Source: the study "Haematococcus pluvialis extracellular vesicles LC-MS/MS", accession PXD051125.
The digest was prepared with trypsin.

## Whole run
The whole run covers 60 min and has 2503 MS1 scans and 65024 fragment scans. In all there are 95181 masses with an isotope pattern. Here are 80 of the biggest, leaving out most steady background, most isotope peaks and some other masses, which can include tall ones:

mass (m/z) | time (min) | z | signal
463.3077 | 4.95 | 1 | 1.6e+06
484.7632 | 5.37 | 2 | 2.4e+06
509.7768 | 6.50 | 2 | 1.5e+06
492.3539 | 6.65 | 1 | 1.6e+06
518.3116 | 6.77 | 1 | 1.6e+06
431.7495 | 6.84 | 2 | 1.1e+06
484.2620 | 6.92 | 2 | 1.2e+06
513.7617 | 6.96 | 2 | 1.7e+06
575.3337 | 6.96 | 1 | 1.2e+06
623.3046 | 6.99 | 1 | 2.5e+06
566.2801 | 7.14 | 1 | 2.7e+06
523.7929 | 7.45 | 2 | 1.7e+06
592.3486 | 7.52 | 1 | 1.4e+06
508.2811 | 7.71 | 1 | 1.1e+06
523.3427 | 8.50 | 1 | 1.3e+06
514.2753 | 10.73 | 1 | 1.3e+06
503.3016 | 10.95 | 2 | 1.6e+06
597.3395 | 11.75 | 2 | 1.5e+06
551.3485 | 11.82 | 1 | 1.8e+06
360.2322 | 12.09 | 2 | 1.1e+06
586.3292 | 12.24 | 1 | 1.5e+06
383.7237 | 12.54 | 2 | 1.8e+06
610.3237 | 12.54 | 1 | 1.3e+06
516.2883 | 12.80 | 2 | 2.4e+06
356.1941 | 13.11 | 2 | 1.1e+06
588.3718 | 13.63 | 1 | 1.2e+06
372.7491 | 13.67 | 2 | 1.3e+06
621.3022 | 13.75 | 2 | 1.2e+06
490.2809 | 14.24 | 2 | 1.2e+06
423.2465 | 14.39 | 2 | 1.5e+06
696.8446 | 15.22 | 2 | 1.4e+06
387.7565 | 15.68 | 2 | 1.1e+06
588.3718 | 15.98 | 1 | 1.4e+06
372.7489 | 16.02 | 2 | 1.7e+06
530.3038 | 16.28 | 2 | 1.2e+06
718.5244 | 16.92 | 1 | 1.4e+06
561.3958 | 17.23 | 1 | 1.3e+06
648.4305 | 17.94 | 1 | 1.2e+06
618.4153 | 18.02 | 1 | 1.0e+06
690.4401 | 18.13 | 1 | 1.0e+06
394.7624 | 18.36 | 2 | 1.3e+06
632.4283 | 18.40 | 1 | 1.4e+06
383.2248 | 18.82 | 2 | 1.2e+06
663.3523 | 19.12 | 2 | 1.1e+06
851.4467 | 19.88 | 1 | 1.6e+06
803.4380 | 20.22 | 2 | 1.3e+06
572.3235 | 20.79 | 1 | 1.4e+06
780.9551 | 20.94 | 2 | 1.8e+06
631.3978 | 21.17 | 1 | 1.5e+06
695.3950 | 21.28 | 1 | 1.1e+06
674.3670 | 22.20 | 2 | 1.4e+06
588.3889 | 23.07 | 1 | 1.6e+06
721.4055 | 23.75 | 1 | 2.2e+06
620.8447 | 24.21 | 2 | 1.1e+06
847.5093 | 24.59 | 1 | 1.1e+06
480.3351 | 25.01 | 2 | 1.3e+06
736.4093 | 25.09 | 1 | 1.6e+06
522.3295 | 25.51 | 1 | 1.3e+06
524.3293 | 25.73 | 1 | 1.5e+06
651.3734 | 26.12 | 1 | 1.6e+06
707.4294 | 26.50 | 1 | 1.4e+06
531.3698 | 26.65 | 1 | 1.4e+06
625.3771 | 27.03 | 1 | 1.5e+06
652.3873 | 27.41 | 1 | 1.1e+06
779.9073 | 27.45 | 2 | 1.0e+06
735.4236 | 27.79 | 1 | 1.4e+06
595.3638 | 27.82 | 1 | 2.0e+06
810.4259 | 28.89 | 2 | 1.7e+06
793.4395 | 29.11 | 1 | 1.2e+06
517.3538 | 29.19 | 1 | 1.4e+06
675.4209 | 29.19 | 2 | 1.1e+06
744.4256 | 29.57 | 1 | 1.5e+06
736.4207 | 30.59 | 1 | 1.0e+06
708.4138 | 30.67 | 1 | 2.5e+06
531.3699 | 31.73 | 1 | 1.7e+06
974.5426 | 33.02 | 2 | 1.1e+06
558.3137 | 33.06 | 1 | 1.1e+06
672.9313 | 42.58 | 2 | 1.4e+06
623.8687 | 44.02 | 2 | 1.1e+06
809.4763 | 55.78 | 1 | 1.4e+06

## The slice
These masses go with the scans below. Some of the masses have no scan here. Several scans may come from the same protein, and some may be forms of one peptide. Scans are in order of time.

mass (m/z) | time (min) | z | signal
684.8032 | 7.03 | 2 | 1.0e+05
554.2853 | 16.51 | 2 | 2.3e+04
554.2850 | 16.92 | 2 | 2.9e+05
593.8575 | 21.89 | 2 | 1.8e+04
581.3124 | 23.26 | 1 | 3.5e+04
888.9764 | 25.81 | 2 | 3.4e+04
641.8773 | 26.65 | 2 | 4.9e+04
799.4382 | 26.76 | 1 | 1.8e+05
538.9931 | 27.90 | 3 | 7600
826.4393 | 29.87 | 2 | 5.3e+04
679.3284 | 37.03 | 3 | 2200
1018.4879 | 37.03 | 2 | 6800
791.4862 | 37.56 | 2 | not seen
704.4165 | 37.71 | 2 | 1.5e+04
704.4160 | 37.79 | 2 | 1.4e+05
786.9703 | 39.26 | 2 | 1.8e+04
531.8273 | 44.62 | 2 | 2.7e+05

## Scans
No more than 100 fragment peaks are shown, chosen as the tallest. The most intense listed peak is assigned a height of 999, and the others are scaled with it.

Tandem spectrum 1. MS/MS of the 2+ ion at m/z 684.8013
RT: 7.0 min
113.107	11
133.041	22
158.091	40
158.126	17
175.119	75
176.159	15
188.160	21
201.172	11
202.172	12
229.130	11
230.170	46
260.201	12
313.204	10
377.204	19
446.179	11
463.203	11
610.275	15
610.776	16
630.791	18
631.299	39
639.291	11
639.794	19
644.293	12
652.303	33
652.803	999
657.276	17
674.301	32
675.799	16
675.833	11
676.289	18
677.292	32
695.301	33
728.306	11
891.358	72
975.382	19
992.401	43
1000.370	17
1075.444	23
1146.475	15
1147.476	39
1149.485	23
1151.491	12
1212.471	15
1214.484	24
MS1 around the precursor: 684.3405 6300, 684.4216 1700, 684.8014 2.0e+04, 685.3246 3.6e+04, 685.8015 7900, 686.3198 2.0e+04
Likeliest peptide: [+229.1629]-M[+15.9949]TGC[+57.0215]PNGC[+57.0215]AR (very high)
Protein: assimilatory sulfite reductase (ferredoxin) (HaLaN_28948, A0A6A0AC33, Haematococcus lacustris)
Fragment annotation: 133.041 is imm C(cam) | 158.091 is y1-NH3 | 175.119 is y1 | 229.130 is y2-NH3 | 230.170 is tag ion | 377.204 is b1 | 446.179 is y8^2 | 463.203 is y4 | 652.803 is precursor-CH4SO^2 | 657.276 is y6-NH3 | 674.301 is y6 | 675.799 is precursor-H2O^2 | 676.289 is precursor-NH3^2 | 677.292 is b4-H2O | 695.301 is b4 | 891.358 is y8 | 975.382 is y9-NH3 | 992.401 is y9

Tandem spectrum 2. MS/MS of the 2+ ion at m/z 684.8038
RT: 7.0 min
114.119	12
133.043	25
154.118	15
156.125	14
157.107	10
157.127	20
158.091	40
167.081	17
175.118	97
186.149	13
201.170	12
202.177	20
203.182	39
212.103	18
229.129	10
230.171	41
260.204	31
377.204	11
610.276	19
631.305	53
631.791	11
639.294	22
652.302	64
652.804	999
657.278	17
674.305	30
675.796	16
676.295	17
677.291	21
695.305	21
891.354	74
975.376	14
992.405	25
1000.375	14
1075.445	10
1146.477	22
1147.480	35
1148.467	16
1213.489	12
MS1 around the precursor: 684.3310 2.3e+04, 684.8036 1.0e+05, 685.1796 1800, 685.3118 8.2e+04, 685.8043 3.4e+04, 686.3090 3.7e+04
Same precursor as scan 1 and at about the same time. The peaks in common include scan 1's b1, b4, y1, y6, y8 and y9.
Likeliest peptide: [+229.1629]-M[+15.9949]TGC[+57.0215]PNGC[+57.0215]AR (high)
Protein: assimilatory sulfite reductase (ferredoxin) (HaLaN_28948, A0A6A0AC33, Haematococcus lacustris)
Fragment annotation: 133.043 is imm C(cam) | 157.107 is y1-H2O | 158.091 is y1-NH3 | 175.118 is y1 | 229.129 is y2-NH3 | 230.171 is tag ion | 377.204 is b1 | 631.305 is b4-CH4SO | 652.804 is precursor-CH4SO^2 | 657.278 is y6-NH3 | 674.305 is y6 | 675.796 is precursor-H2O^2 | 676.295 is precursor-NH3^2 | 677.291 is b4-H2O | 695.305 is b4 | 891.354 is y8 | 975.376 is y9-NH3 | 992.405 is y9

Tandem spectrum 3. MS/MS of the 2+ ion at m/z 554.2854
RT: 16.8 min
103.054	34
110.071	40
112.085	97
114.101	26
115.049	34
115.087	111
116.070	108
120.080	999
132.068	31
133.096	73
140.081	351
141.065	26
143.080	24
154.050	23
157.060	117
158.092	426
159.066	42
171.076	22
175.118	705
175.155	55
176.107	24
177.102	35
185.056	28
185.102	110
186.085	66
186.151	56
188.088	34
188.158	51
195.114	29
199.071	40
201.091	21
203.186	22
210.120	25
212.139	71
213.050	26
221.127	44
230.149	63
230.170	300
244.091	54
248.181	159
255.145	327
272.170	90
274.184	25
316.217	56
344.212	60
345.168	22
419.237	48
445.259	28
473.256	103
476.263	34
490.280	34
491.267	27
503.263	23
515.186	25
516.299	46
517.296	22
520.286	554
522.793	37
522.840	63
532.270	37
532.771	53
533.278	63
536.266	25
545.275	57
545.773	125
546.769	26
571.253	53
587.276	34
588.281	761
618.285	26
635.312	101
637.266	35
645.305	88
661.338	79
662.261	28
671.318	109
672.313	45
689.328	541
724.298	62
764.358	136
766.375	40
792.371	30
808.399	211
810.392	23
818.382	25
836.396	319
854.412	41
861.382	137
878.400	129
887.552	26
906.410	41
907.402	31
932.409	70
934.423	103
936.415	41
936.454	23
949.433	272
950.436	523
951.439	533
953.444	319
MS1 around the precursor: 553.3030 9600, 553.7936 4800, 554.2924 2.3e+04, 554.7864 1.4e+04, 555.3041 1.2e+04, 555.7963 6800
Likeliest peptide: [+229.1629]-NEDTFPR (very high)
Protein: assimilatory sulfite reductase (ferredoxin) (HaLaN_28948, A0A6A0AC33, Haematococcus lacustris)
Fragment annotation: 112.085 is imm R-NH3 | 120.080 is imm F | 158.092 is y1-NH3 | 175.118 is y1 | 230.170 is tag ion | 255.145 is y2-NH3 | 272.170 is y2 | 316.217 is a1 | 344.212 is b1 | 419.237 is y3 | 445.259 is a2 | 473.256 is b2 | 503.263 is y4-NH3 | 520.286 is y4 | 545.275 is precursor-H2O^2 | 545.773 is precursor-NH3^2 | 571.253 is b3-NH3 | 588.281 is b3 | 618.285 is y5-NH3 | 635.312 is y5 | 661.338 is a4 | 671.318 is b4-H2O | 689.328 is b4 | 764.358 is y6 | 808.399 is a5 | 818.382 is b5-H2O | 836.396 is b5

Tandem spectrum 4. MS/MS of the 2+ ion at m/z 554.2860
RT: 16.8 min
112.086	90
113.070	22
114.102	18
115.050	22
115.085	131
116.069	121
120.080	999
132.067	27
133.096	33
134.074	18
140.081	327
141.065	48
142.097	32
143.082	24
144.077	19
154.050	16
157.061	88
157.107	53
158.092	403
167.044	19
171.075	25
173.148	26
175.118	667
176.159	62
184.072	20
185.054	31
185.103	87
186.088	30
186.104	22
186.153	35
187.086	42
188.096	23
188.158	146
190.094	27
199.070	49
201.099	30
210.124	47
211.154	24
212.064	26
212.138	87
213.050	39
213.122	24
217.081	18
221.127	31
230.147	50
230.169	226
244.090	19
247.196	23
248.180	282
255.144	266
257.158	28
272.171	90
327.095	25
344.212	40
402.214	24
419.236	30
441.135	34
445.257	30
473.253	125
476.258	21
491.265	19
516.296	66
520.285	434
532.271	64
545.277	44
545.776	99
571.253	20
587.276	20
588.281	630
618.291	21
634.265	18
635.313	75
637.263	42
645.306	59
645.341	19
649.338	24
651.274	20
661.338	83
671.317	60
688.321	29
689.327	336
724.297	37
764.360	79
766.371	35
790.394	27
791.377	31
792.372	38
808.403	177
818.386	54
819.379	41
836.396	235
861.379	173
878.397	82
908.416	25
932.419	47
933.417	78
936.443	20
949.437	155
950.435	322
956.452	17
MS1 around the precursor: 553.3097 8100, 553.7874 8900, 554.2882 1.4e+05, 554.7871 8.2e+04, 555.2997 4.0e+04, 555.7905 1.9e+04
Same precursor as scan 3 and at about the same time. Shared peaks include scan 3's b4, b5, y1, y2, y3, y4, y5 and y6.
Likeliest peptide: [+229.1629]-NEDTFPR (very high)
Protein: assimilatory sulfite reductase (ferredoxin) (HaLaN_28948, A0A6A0AC33, Haematococcus lacustris)
Fragment annotation: 112.086 is imm R-NH3 | 120.080 is imm F | 157.107 is y1-H2O | 158.092 is y1-NH3 | 175.118 is y1 | 199.070 is int DT-H2O | 217.081 is int DT | 230.169 is tag ion | 255.144 is y2-NH3 | 272.171 is y2 | 344.212 is b1 | 402.214 is y3-NH3 | 419.236 is y3 | 445.257 is a2 | 473.253 is b2 | 520.285 is y4 | 545.277 is precursor-H2O^2 | 571.253 is b3-NH3 | 588.281 is b3 | 618.291 is y5-NH3 | 635.313 is y5 | 671.317 is b4-H2O | 689.327 is b4 | 764.360 is y6 | 808.403 is a5 | 818.386 is b5-H2O | 836.396 is b5

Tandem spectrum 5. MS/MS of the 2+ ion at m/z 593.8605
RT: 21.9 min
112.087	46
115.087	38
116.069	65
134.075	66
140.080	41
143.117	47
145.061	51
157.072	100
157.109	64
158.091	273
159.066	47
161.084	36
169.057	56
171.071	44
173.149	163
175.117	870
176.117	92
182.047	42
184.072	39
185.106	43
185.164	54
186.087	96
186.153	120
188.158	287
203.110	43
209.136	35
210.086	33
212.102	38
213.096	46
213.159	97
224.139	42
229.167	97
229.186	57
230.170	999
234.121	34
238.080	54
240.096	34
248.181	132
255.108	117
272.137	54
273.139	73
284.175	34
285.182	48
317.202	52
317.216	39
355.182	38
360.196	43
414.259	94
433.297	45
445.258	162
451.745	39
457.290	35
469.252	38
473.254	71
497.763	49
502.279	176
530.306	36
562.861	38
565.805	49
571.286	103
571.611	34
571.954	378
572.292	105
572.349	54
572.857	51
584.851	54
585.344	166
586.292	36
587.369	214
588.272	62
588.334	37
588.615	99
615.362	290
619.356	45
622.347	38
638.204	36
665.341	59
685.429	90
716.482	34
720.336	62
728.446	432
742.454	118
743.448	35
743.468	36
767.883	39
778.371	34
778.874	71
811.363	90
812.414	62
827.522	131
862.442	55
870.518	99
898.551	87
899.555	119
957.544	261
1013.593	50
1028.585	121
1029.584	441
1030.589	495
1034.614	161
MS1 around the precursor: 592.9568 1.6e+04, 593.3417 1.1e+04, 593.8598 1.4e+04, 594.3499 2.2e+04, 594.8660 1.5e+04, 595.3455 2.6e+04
Likeliest peptide: [+229.1629]-SQGILVANR (very high)
Protein: ATP phosphoribosyltransferase (HaLaN_17237, A0A699ZNT6, Haematococcus lacustris)
Fragment annotation: 112.087 is imm R-NH3 | 157.109 is y1-H2O | 158.091 is y1-NH3 | 175.117 is y1 | 230.170 is tag ion | 272.137 is y2-NH3 | 317.202 is b1 | 360.196 is y3 | 445.258 is b2 | 502.279 is b3 | 572.349 is y5 | 584.851 is precursor-H2O^2 | 585.344 is precursor-NH3^2 | 587.369 is a4 | 615.362 is b4 | 685.429 is y6 | 728.446 is b5 | 742.454 is y7 | 827.522 is b6 | 870.518 is y8 | 898.551 is b7

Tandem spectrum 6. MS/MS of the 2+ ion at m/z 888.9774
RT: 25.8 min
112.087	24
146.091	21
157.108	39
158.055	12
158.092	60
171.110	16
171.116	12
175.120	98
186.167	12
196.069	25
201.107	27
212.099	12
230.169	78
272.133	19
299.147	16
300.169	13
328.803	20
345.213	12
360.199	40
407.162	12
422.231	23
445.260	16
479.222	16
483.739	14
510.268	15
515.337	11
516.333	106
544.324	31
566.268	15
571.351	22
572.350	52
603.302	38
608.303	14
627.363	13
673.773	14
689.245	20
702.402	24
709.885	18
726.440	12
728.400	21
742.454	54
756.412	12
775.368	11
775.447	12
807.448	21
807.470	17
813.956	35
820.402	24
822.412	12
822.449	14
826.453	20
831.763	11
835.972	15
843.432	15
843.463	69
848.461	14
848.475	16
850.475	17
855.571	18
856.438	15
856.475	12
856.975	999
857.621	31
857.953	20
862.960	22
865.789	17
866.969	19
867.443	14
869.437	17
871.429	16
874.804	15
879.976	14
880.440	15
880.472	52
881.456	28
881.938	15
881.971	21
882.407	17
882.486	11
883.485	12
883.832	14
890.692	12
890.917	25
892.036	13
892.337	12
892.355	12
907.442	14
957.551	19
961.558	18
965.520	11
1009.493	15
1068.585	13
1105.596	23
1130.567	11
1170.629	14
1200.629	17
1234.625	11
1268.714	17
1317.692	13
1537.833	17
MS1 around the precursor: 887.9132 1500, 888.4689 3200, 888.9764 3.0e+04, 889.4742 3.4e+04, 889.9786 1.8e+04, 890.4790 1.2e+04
Relative to scan 5, this peptide measures about 590.23 Da heavier. Recurring here: scan 5's y1, y3, y5 and y7. Moved by the same mass: scan 5's b1 to 907.442 (b7 here).
Likeliest peptide: [+229.1629]-GGTVM[+15.9949]ESQGILVANR (very high)
Protein: ATP phosphoribosyltransferase (HaLaN_17237, A0A699ZNT6, Haematococcus lacustris)
Fragment annotation: 112.087 is imm R-NH3 | 157.108 is y1-H2O | 158.092 is y1-NH3 | 175.120 is y1 | 230.169 is tag ion | 272.133 is y2-NH3 | 360.199 is y3 | 445.260 is b3 | 516.333 is a4 | 544.324 is b4 | 572.350 is y5 | 608.303 is y11-H2O^2 | 627.363 is b5-CH4SO | 742.454 is y7 | 756.412 is b6-CH4SO | 820.402 is b6 | 856.975 is precursor-CH4SO^2 | 879.976 is precursor-H2O^2 | 880.472 is precursor-NH3^2 | 907.442 is b7 | 957.551 is y9 | 1068.585 is y10-H2O

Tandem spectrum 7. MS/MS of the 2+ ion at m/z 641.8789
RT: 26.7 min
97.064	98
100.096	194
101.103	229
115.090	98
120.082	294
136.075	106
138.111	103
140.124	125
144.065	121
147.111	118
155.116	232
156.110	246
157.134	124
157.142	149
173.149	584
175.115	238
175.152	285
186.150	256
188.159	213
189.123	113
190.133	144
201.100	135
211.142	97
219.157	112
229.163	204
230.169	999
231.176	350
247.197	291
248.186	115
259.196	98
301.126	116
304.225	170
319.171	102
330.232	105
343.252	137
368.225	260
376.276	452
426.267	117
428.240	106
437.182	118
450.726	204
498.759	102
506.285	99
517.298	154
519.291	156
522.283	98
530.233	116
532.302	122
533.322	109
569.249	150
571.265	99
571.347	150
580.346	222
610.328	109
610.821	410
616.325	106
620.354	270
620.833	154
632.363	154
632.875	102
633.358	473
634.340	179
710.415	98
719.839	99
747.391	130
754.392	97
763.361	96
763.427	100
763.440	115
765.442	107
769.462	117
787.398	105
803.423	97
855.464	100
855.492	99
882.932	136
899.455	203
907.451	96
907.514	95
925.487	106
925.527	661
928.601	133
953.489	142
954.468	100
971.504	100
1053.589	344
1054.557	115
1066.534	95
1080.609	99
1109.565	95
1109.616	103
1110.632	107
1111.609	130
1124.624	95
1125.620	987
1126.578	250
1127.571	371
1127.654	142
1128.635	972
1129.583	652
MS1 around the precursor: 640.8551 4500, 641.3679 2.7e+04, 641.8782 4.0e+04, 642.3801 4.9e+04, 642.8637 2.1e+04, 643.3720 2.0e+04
Likeliest peptide: unidentified

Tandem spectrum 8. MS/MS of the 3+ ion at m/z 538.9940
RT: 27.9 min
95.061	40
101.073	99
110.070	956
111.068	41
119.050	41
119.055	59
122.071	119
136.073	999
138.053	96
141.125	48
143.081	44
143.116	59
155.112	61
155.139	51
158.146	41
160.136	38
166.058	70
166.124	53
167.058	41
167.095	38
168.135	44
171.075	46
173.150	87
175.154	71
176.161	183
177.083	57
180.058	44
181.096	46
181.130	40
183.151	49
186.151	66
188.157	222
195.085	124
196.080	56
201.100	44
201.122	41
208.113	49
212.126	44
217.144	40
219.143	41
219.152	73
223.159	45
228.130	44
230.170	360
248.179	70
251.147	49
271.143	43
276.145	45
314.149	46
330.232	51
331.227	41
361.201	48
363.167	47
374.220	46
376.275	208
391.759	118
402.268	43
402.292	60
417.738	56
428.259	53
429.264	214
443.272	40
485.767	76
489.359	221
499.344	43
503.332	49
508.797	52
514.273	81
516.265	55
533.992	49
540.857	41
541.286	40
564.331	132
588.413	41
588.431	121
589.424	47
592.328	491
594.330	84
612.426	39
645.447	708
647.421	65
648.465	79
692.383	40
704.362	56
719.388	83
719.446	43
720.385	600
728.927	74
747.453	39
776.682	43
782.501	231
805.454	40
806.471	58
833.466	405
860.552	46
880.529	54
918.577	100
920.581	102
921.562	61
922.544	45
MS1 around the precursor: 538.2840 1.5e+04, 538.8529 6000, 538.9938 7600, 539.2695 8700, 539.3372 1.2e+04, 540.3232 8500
Likeliest peptide: [+229.1629]-QAYQLHGVLK[+229.1629] (very high)
Protein: assimilatory sulfite reductase (ferredoxin) (HaLaN_28948, A0A6A0AC33, Haematococcus lacustris)
Fragment annotation: 110.070 is imm H | 136.073 is imm Y | 195.085 is int HG | 230.170 is tag ion | 251.147 is int LH | 330.232 is a1 | 363.167 is int AYQ | 376.275 is y1 | 391.759 is y5^2 | 429.264 is b2 | 485.767 is b6^2 | 489.359 is y2 | 514.273 is b7^2 | 564.331 is a3 | 588.431 is y3 | 592.328 is b3 | 645.447 is y4 | 720.385 is b4 | 782.501 is y5 | 833.466 is b5

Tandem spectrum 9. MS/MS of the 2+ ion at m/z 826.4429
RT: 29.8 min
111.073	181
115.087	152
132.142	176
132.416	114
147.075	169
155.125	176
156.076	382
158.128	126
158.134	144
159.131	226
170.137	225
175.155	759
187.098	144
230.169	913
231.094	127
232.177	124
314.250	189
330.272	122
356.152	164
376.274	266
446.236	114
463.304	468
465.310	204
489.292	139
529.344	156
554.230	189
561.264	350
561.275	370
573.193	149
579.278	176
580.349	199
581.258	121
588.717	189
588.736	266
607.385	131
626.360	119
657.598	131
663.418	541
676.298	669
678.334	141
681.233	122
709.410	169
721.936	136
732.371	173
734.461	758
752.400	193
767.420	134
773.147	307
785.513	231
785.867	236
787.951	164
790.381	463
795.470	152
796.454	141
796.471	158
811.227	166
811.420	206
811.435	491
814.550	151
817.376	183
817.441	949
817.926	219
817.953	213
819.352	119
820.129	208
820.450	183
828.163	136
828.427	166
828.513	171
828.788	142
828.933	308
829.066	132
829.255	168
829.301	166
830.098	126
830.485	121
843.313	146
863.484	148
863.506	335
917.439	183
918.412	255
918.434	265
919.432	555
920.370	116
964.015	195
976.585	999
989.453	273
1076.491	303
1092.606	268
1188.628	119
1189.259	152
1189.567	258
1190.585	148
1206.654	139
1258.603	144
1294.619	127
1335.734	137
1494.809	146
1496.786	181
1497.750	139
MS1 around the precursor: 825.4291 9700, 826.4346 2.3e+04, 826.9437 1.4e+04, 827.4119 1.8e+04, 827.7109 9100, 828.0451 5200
Likeliest peptide: [+229.1629]-SEDDLEASISK[+229.1629] (very high)
Protein: Tropinone reductase (HaLaN_02625, A0A699YCM7, Haematococcus lacustris)
Fragment annotation: 230.169 is tag ion | 376.274 is y1 | 446.236 is b2 | 463.304 is y2 | 561.275 is b3 | 663.418 is y4 | 676.298 is b4 | 734.461 is y5 | 817.441 is precursor-H2O^2 | 817.926 is precursor-NH3^2 | 863.506 is y6 | 918.434 is b6 | 976.585 is y7 | 989.453 is b7 | 1076.491 is b8 | 1188.628 is y9-H2O | 1189.567 is b9 | 1206.654 is y9 | 1258.603 is b10-H2O

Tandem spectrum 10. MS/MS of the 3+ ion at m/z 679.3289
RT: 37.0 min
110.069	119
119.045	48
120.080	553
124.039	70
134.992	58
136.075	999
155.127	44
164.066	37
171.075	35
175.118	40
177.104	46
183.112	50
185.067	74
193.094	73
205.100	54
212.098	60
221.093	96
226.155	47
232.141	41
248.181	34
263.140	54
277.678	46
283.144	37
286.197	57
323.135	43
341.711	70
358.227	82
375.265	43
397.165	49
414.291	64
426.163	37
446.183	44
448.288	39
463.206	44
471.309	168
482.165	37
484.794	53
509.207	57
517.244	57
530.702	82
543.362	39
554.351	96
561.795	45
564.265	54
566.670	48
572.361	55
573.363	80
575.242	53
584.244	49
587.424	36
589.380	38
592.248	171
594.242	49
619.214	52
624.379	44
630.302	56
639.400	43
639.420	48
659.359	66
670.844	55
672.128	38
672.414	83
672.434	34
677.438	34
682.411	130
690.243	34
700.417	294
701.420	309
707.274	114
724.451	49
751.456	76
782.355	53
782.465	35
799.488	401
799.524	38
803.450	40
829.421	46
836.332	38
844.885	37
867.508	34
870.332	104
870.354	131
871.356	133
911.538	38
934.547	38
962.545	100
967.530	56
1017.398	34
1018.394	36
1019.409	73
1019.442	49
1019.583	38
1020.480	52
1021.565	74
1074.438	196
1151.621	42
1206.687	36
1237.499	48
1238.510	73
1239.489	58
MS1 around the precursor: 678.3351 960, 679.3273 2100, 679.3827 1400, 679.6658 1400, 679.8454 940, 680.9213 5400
Likeliest peptide: [+229.1629]-QITQVYGFYDEC[+57.0215]QR (very high)
Protein: protein-serine/threonine phosphatase (HaLaN_02801, A0A699YP61, Haematococcus lacustris)
Fragment annotation: 120.080 is imm F | 136.075 is imm Y | 175.118 is y1 | 193.094 is int YG-CO | 221.093 is int YG | 263.140 is int VY | 358.227 is b1 | 426.163 is int FYD | 446.183 is y3-NH3 | 463.206 is y3 | 471.309 is b2 | 509.207 is y7^2 | 554.351 is b3-H2O | 572.361 is b3 | 592.248 is y4 | 682.411 is b4-H2O | 690.243 is y5-NH3 | 700.417 is b4 | 707.274 is y5 | 782.465 is b5-NH3 | 799.488 is b5 | 870.332 is y6 | 934.547 is a6 | 962.545 is b6 | 1017.398 is y7 | 1018.394 is y7 M+1 | 1019.583 is b7 | 1074.438 is y8 | 1237.499 is y9 | 1238.510 is y9 M+1

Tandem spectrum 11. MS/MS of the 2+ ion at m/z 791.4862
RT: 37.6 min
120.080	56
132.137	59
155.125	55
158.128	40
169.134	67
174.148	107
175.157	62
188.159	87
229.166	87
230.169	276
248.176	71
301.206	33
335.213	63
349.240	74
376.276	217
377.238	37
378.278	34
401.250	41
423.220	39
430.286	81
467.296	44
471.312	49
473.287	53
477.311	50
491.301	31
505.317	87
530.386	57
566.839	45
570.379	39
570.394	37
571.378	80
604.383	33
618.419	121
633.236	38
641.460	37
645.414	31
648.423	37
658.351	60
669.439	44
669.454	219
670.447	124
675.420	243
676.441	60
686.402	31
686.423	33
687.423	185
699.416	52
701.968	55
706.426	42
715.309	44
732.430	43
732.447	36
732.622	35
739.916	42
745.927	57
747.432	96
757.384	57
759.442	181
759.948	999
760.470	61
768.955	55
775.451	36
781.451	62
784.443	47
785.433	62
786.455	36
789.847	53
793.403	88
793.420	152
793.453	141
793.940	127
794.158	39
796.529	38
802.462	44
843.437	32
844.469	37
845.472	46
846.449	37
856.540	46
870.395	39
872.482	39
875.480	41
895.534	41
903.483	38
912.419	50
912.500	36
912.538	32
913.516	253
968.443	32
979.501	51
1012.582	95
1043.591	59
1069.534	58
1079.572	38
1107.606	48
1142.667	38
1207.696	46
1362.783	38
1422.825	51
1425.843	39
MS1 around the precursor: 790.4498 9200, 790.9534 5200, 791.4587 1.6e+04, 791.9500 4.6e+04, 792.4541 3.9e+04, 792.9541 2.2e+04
Likeliest peptide: [+229.1629]-LQVVPEPVDK[+229.1629] (very high)
Protein: Deoxycytidine kinase (HaLaN_30543, A0A6A0AGY0, Haematococcus lacustris)
Fragment annotation: 230.169 is tag ion | 376.276 is y1 | 471.312 is b2 | 473.287 is y2-H2O | 491.301 is y2 | 570.379 is b3 | 669.454 is b4 | 687.423 is y4 | 895.534 is b6 | 913.516 is y6 | 1012.582 is y7

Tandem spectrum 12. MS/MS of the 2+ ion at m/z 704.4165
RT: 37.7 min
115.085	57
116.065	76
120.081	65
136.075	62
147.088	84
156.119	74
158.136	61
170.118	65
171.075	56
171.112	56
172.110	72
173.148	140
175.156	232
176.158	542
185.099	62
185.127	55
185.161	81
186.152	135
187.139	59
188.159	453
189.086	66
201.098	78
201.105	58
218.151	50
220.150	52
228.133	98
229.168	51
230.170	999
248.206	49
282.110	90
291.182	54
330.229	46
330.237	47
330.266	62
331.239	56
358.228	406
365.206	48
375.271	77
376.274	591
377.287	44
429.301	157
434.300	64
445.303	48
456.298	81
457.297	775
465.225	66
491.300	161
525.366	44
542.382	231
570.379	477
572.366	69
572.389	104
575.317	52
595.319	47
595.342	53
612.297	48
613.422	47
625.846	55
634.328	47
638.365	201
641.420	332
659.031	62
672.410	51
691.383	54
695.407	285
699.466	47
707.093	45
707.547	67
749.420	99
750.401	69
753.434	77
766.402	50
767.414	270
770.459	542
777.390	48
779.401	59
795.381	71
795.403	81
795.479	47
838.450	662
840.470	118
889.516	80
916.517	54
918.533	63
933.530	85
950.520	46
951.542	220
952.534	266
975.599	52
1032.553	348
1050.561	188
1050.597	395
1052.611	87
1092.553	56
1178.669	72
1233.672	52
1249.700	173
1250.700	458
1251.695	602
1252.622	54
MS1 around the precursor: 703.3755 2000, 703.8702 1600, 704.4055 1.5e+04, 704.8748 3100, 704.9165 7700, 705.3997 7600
Likeliest peptide: [+229.1629]-QVLAEFDK[+229.1629] (very high)
Protein: Uncharacterized protein (HaLaN_01624, A0A699Y9M5, Haematococcus lacustris)
Fragment annotation: 120.081 is imm F | 185.127 is int LA | 230.170 is tag ion | 330.237 is a1 | 358.228 is b1 | 376.274 is y1 | 429.301 is a2 | 457.297 is b2 | 491.300 is y2 | 542.382 is a3 | 570.379 is b3 | 613.422 is a4 | 638.365 is y3 | 641.420 is b4 | 695.407 is precursor-H2O^2 | 753.434 is b5-NH3 | 767.414 is y4 | 770.459 is b5 | 838.450 is y5 | 933.530 is y6-H2O | 951.542 is y6 | 1032.553 is b7 | 1050.597 is y7

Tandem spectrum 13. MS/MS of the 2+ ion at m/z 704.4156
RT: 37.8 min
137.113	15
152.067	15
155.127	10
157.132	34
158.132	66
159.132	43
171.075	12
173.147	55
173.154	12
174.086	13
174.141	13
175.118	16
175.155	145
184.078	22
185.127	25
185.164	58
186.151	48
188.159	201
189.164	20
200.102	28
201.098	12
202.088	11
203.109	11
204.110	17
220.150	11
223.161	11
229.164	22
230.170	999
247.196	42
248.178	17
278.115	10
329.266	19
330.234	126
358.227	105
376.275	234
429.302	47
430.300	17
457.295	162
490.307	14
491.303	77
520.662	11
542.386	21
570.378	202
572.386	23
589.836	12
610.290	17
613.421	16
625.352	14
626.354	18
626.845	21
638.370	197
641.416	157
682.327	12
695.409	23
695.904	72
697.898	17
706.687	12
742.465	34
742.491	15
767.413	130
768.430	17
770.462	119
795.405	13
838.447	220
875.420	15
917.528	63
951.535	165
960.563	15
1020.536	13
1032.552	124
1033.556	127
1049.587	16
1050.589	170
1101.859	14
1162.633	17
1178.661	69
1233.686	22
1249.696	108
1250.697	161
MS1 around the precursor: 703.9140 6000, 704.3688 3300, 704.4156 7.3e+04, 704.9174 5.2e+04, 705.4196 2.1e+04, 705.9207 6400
Same precursor as scan 12 and at about the same time. The peaks in common include that scan's b7, y1, y2, y3, y4, y5, y6 and y7.
Likeliest peptide: [+229.1629]-QVLAEFDK[+229.1629] (very high)
Protein: Uncharacterized protein (HaLaN_01624, A0A699Y9M5, Haematococcus lacustris)
Fragment annotation: 157.132 is int LA-CO | 185.127 is int LA | 230.170 is tag ion | 330.234 is a1 | 358.227 is b1 | 376.275 is y1 | 429.302 is a2 | 457.295 is b2 | 491.303 is y2 | 542.386 is a3 | 570.378 is b3 | 613.421 is a4 | 638.370 is y3 | 641.416 is b4 | 695.409 is precursor-H2O^2 | 695.904 is precursor-NH3^2 | 742.465 is a5 | 767.413 is y4 | 770.462 is b5 | 838.447 is y5 | 917.528 is b6 | 951.535 is y6 | 1032.552 is b7 | 1033.556 is b7 M+1 | 1050.589 is y7

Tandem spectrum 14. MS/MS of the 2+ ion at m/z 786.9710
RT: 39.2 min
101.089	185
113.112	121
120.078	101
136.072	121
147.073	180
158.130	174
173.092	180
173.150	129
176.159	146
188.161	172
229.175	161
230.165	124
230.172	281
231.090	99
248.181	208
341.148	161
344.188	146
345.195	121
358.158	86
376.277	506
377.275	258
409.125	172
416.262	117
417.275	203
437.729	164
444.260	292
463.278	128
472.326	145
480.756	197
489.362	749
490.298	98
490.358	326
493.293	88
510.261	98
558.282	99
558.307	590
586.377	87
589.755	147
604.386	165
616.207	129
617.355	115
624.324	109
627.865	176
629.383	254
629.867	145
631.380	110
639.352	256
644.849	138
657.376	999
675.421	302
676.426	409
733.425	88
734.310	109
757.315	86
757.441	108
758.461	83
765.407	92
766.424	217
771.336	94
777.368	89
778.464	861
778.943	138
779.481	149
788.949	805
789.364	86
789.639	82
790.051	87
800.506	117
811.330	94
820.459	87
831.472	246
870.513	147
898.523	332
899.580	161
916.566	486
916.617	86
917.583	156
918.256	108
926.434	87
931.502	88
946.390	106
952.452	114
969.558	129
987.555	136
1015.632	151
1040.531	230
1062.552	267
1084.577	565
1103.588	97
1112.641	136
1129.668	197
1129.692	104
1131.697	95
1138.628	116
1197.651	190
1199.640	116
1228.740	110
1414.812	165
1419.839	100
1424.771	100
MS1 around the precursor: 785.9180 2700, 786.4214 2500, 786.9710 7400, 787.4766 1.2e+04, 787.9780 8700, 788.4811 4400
Likeliest peptide: [+229.1629]-DVNVQIADLK[+229.1629] (very high)
Protein: Uncharacterized protein (HaLaN_19396, A0A699ZQR2, Haematococcus lacustris)
Fragment annotation: 345.195 is b1 | 376.277 is y1 | 444.260 is b2 | 472.326 is y2-NH3 | 489.362 is y2 | 558.307 is b3 | 586.377 is y3-H2O | 604.386 is y3 | 629.383 is a4 | 657.376 is b4 | 675.421 is y4 | 778.464 is precursor-NH3^2 | 898.523 is b6 | 916.566 is y6 | 969.558 is b7 | 1015.632 is y7 | 1084.577 is b8 | 1112.641 is y8-NH3 | 1129.668 is y8 | 1197.651 is b9 | 1228.740 is y9

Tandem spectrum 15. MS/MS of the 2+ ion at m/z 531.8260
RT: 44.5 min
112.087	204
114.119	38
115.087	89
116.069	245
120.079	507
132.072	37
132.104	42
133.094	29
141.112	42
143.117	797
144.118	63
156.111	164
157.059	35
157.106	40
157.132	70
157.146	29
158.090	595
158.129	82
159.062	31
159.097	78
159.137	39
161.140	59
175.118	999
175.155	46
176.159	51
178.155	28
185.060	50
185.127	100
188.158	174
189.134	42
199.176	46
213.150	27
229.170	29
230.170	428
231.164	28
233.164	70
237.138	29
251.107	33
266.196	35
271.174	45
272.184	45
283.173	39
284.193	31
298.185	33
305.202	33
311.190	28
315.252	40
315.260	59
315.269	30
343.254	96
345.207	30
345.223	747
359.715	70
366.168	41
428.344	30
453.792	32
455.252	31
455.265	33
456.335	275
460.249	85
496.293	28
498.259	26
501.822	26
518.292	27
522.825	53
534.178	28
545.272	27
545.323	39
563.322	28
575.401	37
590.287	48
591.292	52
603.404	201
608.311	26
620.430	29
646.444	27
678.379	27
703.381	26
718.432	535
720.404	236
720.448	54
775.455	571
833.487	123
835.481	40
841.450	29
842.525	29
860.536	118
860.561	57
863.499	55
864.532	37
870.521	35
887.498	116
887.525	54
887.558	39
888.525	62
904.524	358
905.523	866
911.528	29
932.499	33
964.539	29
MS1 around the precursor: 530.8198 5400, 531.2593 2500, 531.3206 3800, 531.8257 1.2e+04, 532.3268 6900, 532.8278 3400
Likeliest peptide: [+229.1629]-LLFDGIR (high)
Protein: Uncharacterized protein (HaLaN_11964, A0A699Z239, Haematococcus lacustris)
Fragment annotation: 112.087 is imm R-NH3 | 120.079 is imm F | 157.106 is y1-H2O | 158.090 is y1-NH3 | 175.118 is y1 | 230.170 is tag ion | 271.174 is y2-NH3 | 315.260 is a1 | 343.254 is b1 | 345.223 is y3 | 428.344 is a2 | 456.335 is b2 | 460.249 is y4 | 522.825 is precursor-H2O^2 | 575.401 is a3 | 590.287 is y5-NH3 | 603.404 is b3 | 703.381 is y6-NH3 | 718.432 is b4 | 720.404 is y6 | 775.455 is b5 | 860.536 is a6 | 870.521 is b6-H2O | 888.525 is b6

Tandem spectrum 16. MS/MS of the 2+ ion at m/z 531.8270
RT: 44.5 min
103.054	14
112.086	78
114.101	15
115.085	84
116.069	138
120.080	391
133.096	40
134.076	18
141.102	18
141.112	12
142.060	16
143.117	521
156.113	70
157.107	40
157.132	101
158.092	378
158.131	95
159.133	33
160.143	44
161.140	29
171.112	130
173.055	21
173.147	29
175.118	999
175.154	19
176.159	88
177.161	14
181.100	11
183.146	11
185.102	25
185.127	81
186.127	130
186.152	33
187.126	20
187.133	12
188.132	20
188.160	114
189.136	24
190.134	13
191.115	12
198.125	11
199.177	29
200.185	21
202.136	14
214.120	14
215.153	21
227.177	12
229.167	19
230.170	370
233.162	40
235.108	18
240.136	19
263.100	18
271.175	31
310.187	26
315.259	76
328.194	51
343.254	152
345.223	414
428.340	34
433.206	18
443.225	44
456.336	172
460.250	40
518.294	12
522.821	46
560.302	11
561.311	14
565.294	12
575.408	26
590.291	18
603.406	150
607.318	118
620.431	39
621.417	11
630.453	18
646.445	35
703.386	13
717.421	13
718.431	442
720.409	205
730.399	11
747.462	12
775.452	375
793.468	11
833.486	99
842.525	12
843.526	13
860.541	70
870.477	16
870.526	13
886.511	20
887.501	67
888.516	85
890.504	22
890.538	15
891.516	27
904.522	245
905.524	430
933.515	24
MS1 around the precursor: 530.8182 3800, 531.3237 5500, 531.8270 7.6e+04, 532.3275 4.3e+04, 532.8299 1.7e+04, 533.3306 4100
The same precursor as scan 15 and at about the same time. The peaks in common include that scan's b1, b2, b3, b4, b5, y1, y3 and y4.
Likeliest peptide: [+229.1629]-LLFDGIR (high)
Protein: Uncharacterized protein (HaLaN_11964, A0A699Z239, Haematococcus lacustris)
Fragment annotation: 112.086 is imm R-NH3 | 120.080 is imm F | 143.117 is int GI-CO | 157.107 is y1-H2O | 158.092 is y1-NH3 | 171.112 is int GI | 173.055 is int DG | 175.118 is y1 | 230.170 is tag ion | 235.108 is int FD-CO | 263.100 is int FD | 271.175 is y2-NH3 | 315.259 is a1 | 328.194 is y3-NH3 | 343.254 is b1 | 345.223 is y3 | 428.340 is a2 | 433.206 is int LFDG | 443.225 is y4-NH3 | 456.336 is b2 | 460.250 is y4 | 522.821 is precursor-H2O^2 | 575.408 is a3 | 590.291 is y5-NH3 | 603.406 is b3 | 607.318 is y5 | 718.431 is b4 | 747.462 is a5 | 775.452 is b5 | 870.526 is b6-H2O

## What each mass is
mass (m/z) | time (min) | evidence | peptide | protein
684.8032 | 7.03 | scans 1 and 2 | [+229.1629]-M[+15.9949]TGC[+57.0215]PNGC[+57.0215]AR | assimilatory sulfite reductase (ferredoxin) (A0A6A0AC33)
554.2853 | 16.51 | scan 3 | [+229.1629]-NEDTFPR | assimilatory sulfite reductase (ferredoxin) (A0A6A0AC33)
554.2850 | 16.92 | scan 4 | [+229.1629]-NEDTFPR | assimilatory sulfite reductase (ferredoxin) (A0A6A0AC33)
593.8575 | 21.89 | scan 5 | [+229.1629]-SQGILVANR | ATP phosphoribosyltransferase (A0A699ZNT6)
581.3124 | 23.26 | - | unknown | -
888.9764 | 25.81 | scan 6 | [+229.1629]-GGTVM[+15.9949]ESQGILVANR | ATP phosphoribosyltransferase (A0A699ZNT6)
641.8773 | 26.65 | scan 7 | unknown | -
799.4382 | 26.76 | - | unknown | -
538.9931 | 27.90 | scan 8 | [+229.1629]-QAYQLHGVLK[+229.1629] | assimilatory sulfite reductase (ferredoxin) (A0A6A0AC33)
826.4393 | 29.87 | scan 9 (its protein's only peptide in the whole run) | [+229.1629]-SEDDLEASISK[+229.1629] | Tropinone reductase (A0A699YCM7) (rests on one peptide)
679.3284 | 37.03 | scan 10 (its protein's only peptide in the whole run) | [+229.1629]-QITQVYGFYDEC[+57.0215]QR | protein-serine/threonine phosphatase (A0A699YP61) (rests on one peptide)
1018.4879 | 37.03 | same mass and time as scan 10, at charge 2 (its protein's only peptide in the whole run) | [+229.1629]-QITQVYGFYDEC[+57.0215]QR | protein-serine/threonine phosphatase (A0A699YP61) (rests on one peptide)
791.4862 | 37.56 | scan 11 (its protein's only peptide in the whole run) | [+229.1629]-LQVVPEPVDK[+229.1629] | Deoxycytidine kinase (A0A6A0AGY0) (rests on one peptide)
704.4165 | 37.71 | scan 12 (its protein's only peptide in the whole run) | [+229.1629]-QVLAEFDK[+229.1629] | Uncharacterized protein (A0A699Y9M5) (rests on one peptide)
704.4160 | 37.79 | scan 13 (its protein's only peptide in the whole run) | [+229.1629]-QVLAEFDK[+229.1629] | Uncharacterized protein (A0A699Y9M5) (rests on one peptide)
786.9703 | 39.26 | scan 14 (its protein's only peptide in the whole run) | [+229.1629]-DVNVQIADLK[+229.1629] | Uncharacterized protein (A0A699ZQR2) (rests on one peptide)
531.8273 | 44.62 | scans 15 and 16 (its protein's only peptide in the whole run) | [+229.1629]-LLFDGIR | Uncharacterized protein (A0A699Z239) (rests on one peptide)

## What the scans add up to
- Scans 1, 2, 3, 4 and 8: 3 peptides of assimilatory sulfite reductase (ferredoxin) (HaLaN_28948, A0A6A0AC33, Haematococcus lacustris). These scans cover residues 164-173, 329-335 and 561-570 of its 731 residues.
- Scans 5 and 6: 2 peptides of ATP phosphoribosyltransferase (HaLaN_17237, A0A699ZNT6, Haematococcus lacustris). These scans cover residues 189-203 of its 341 residues.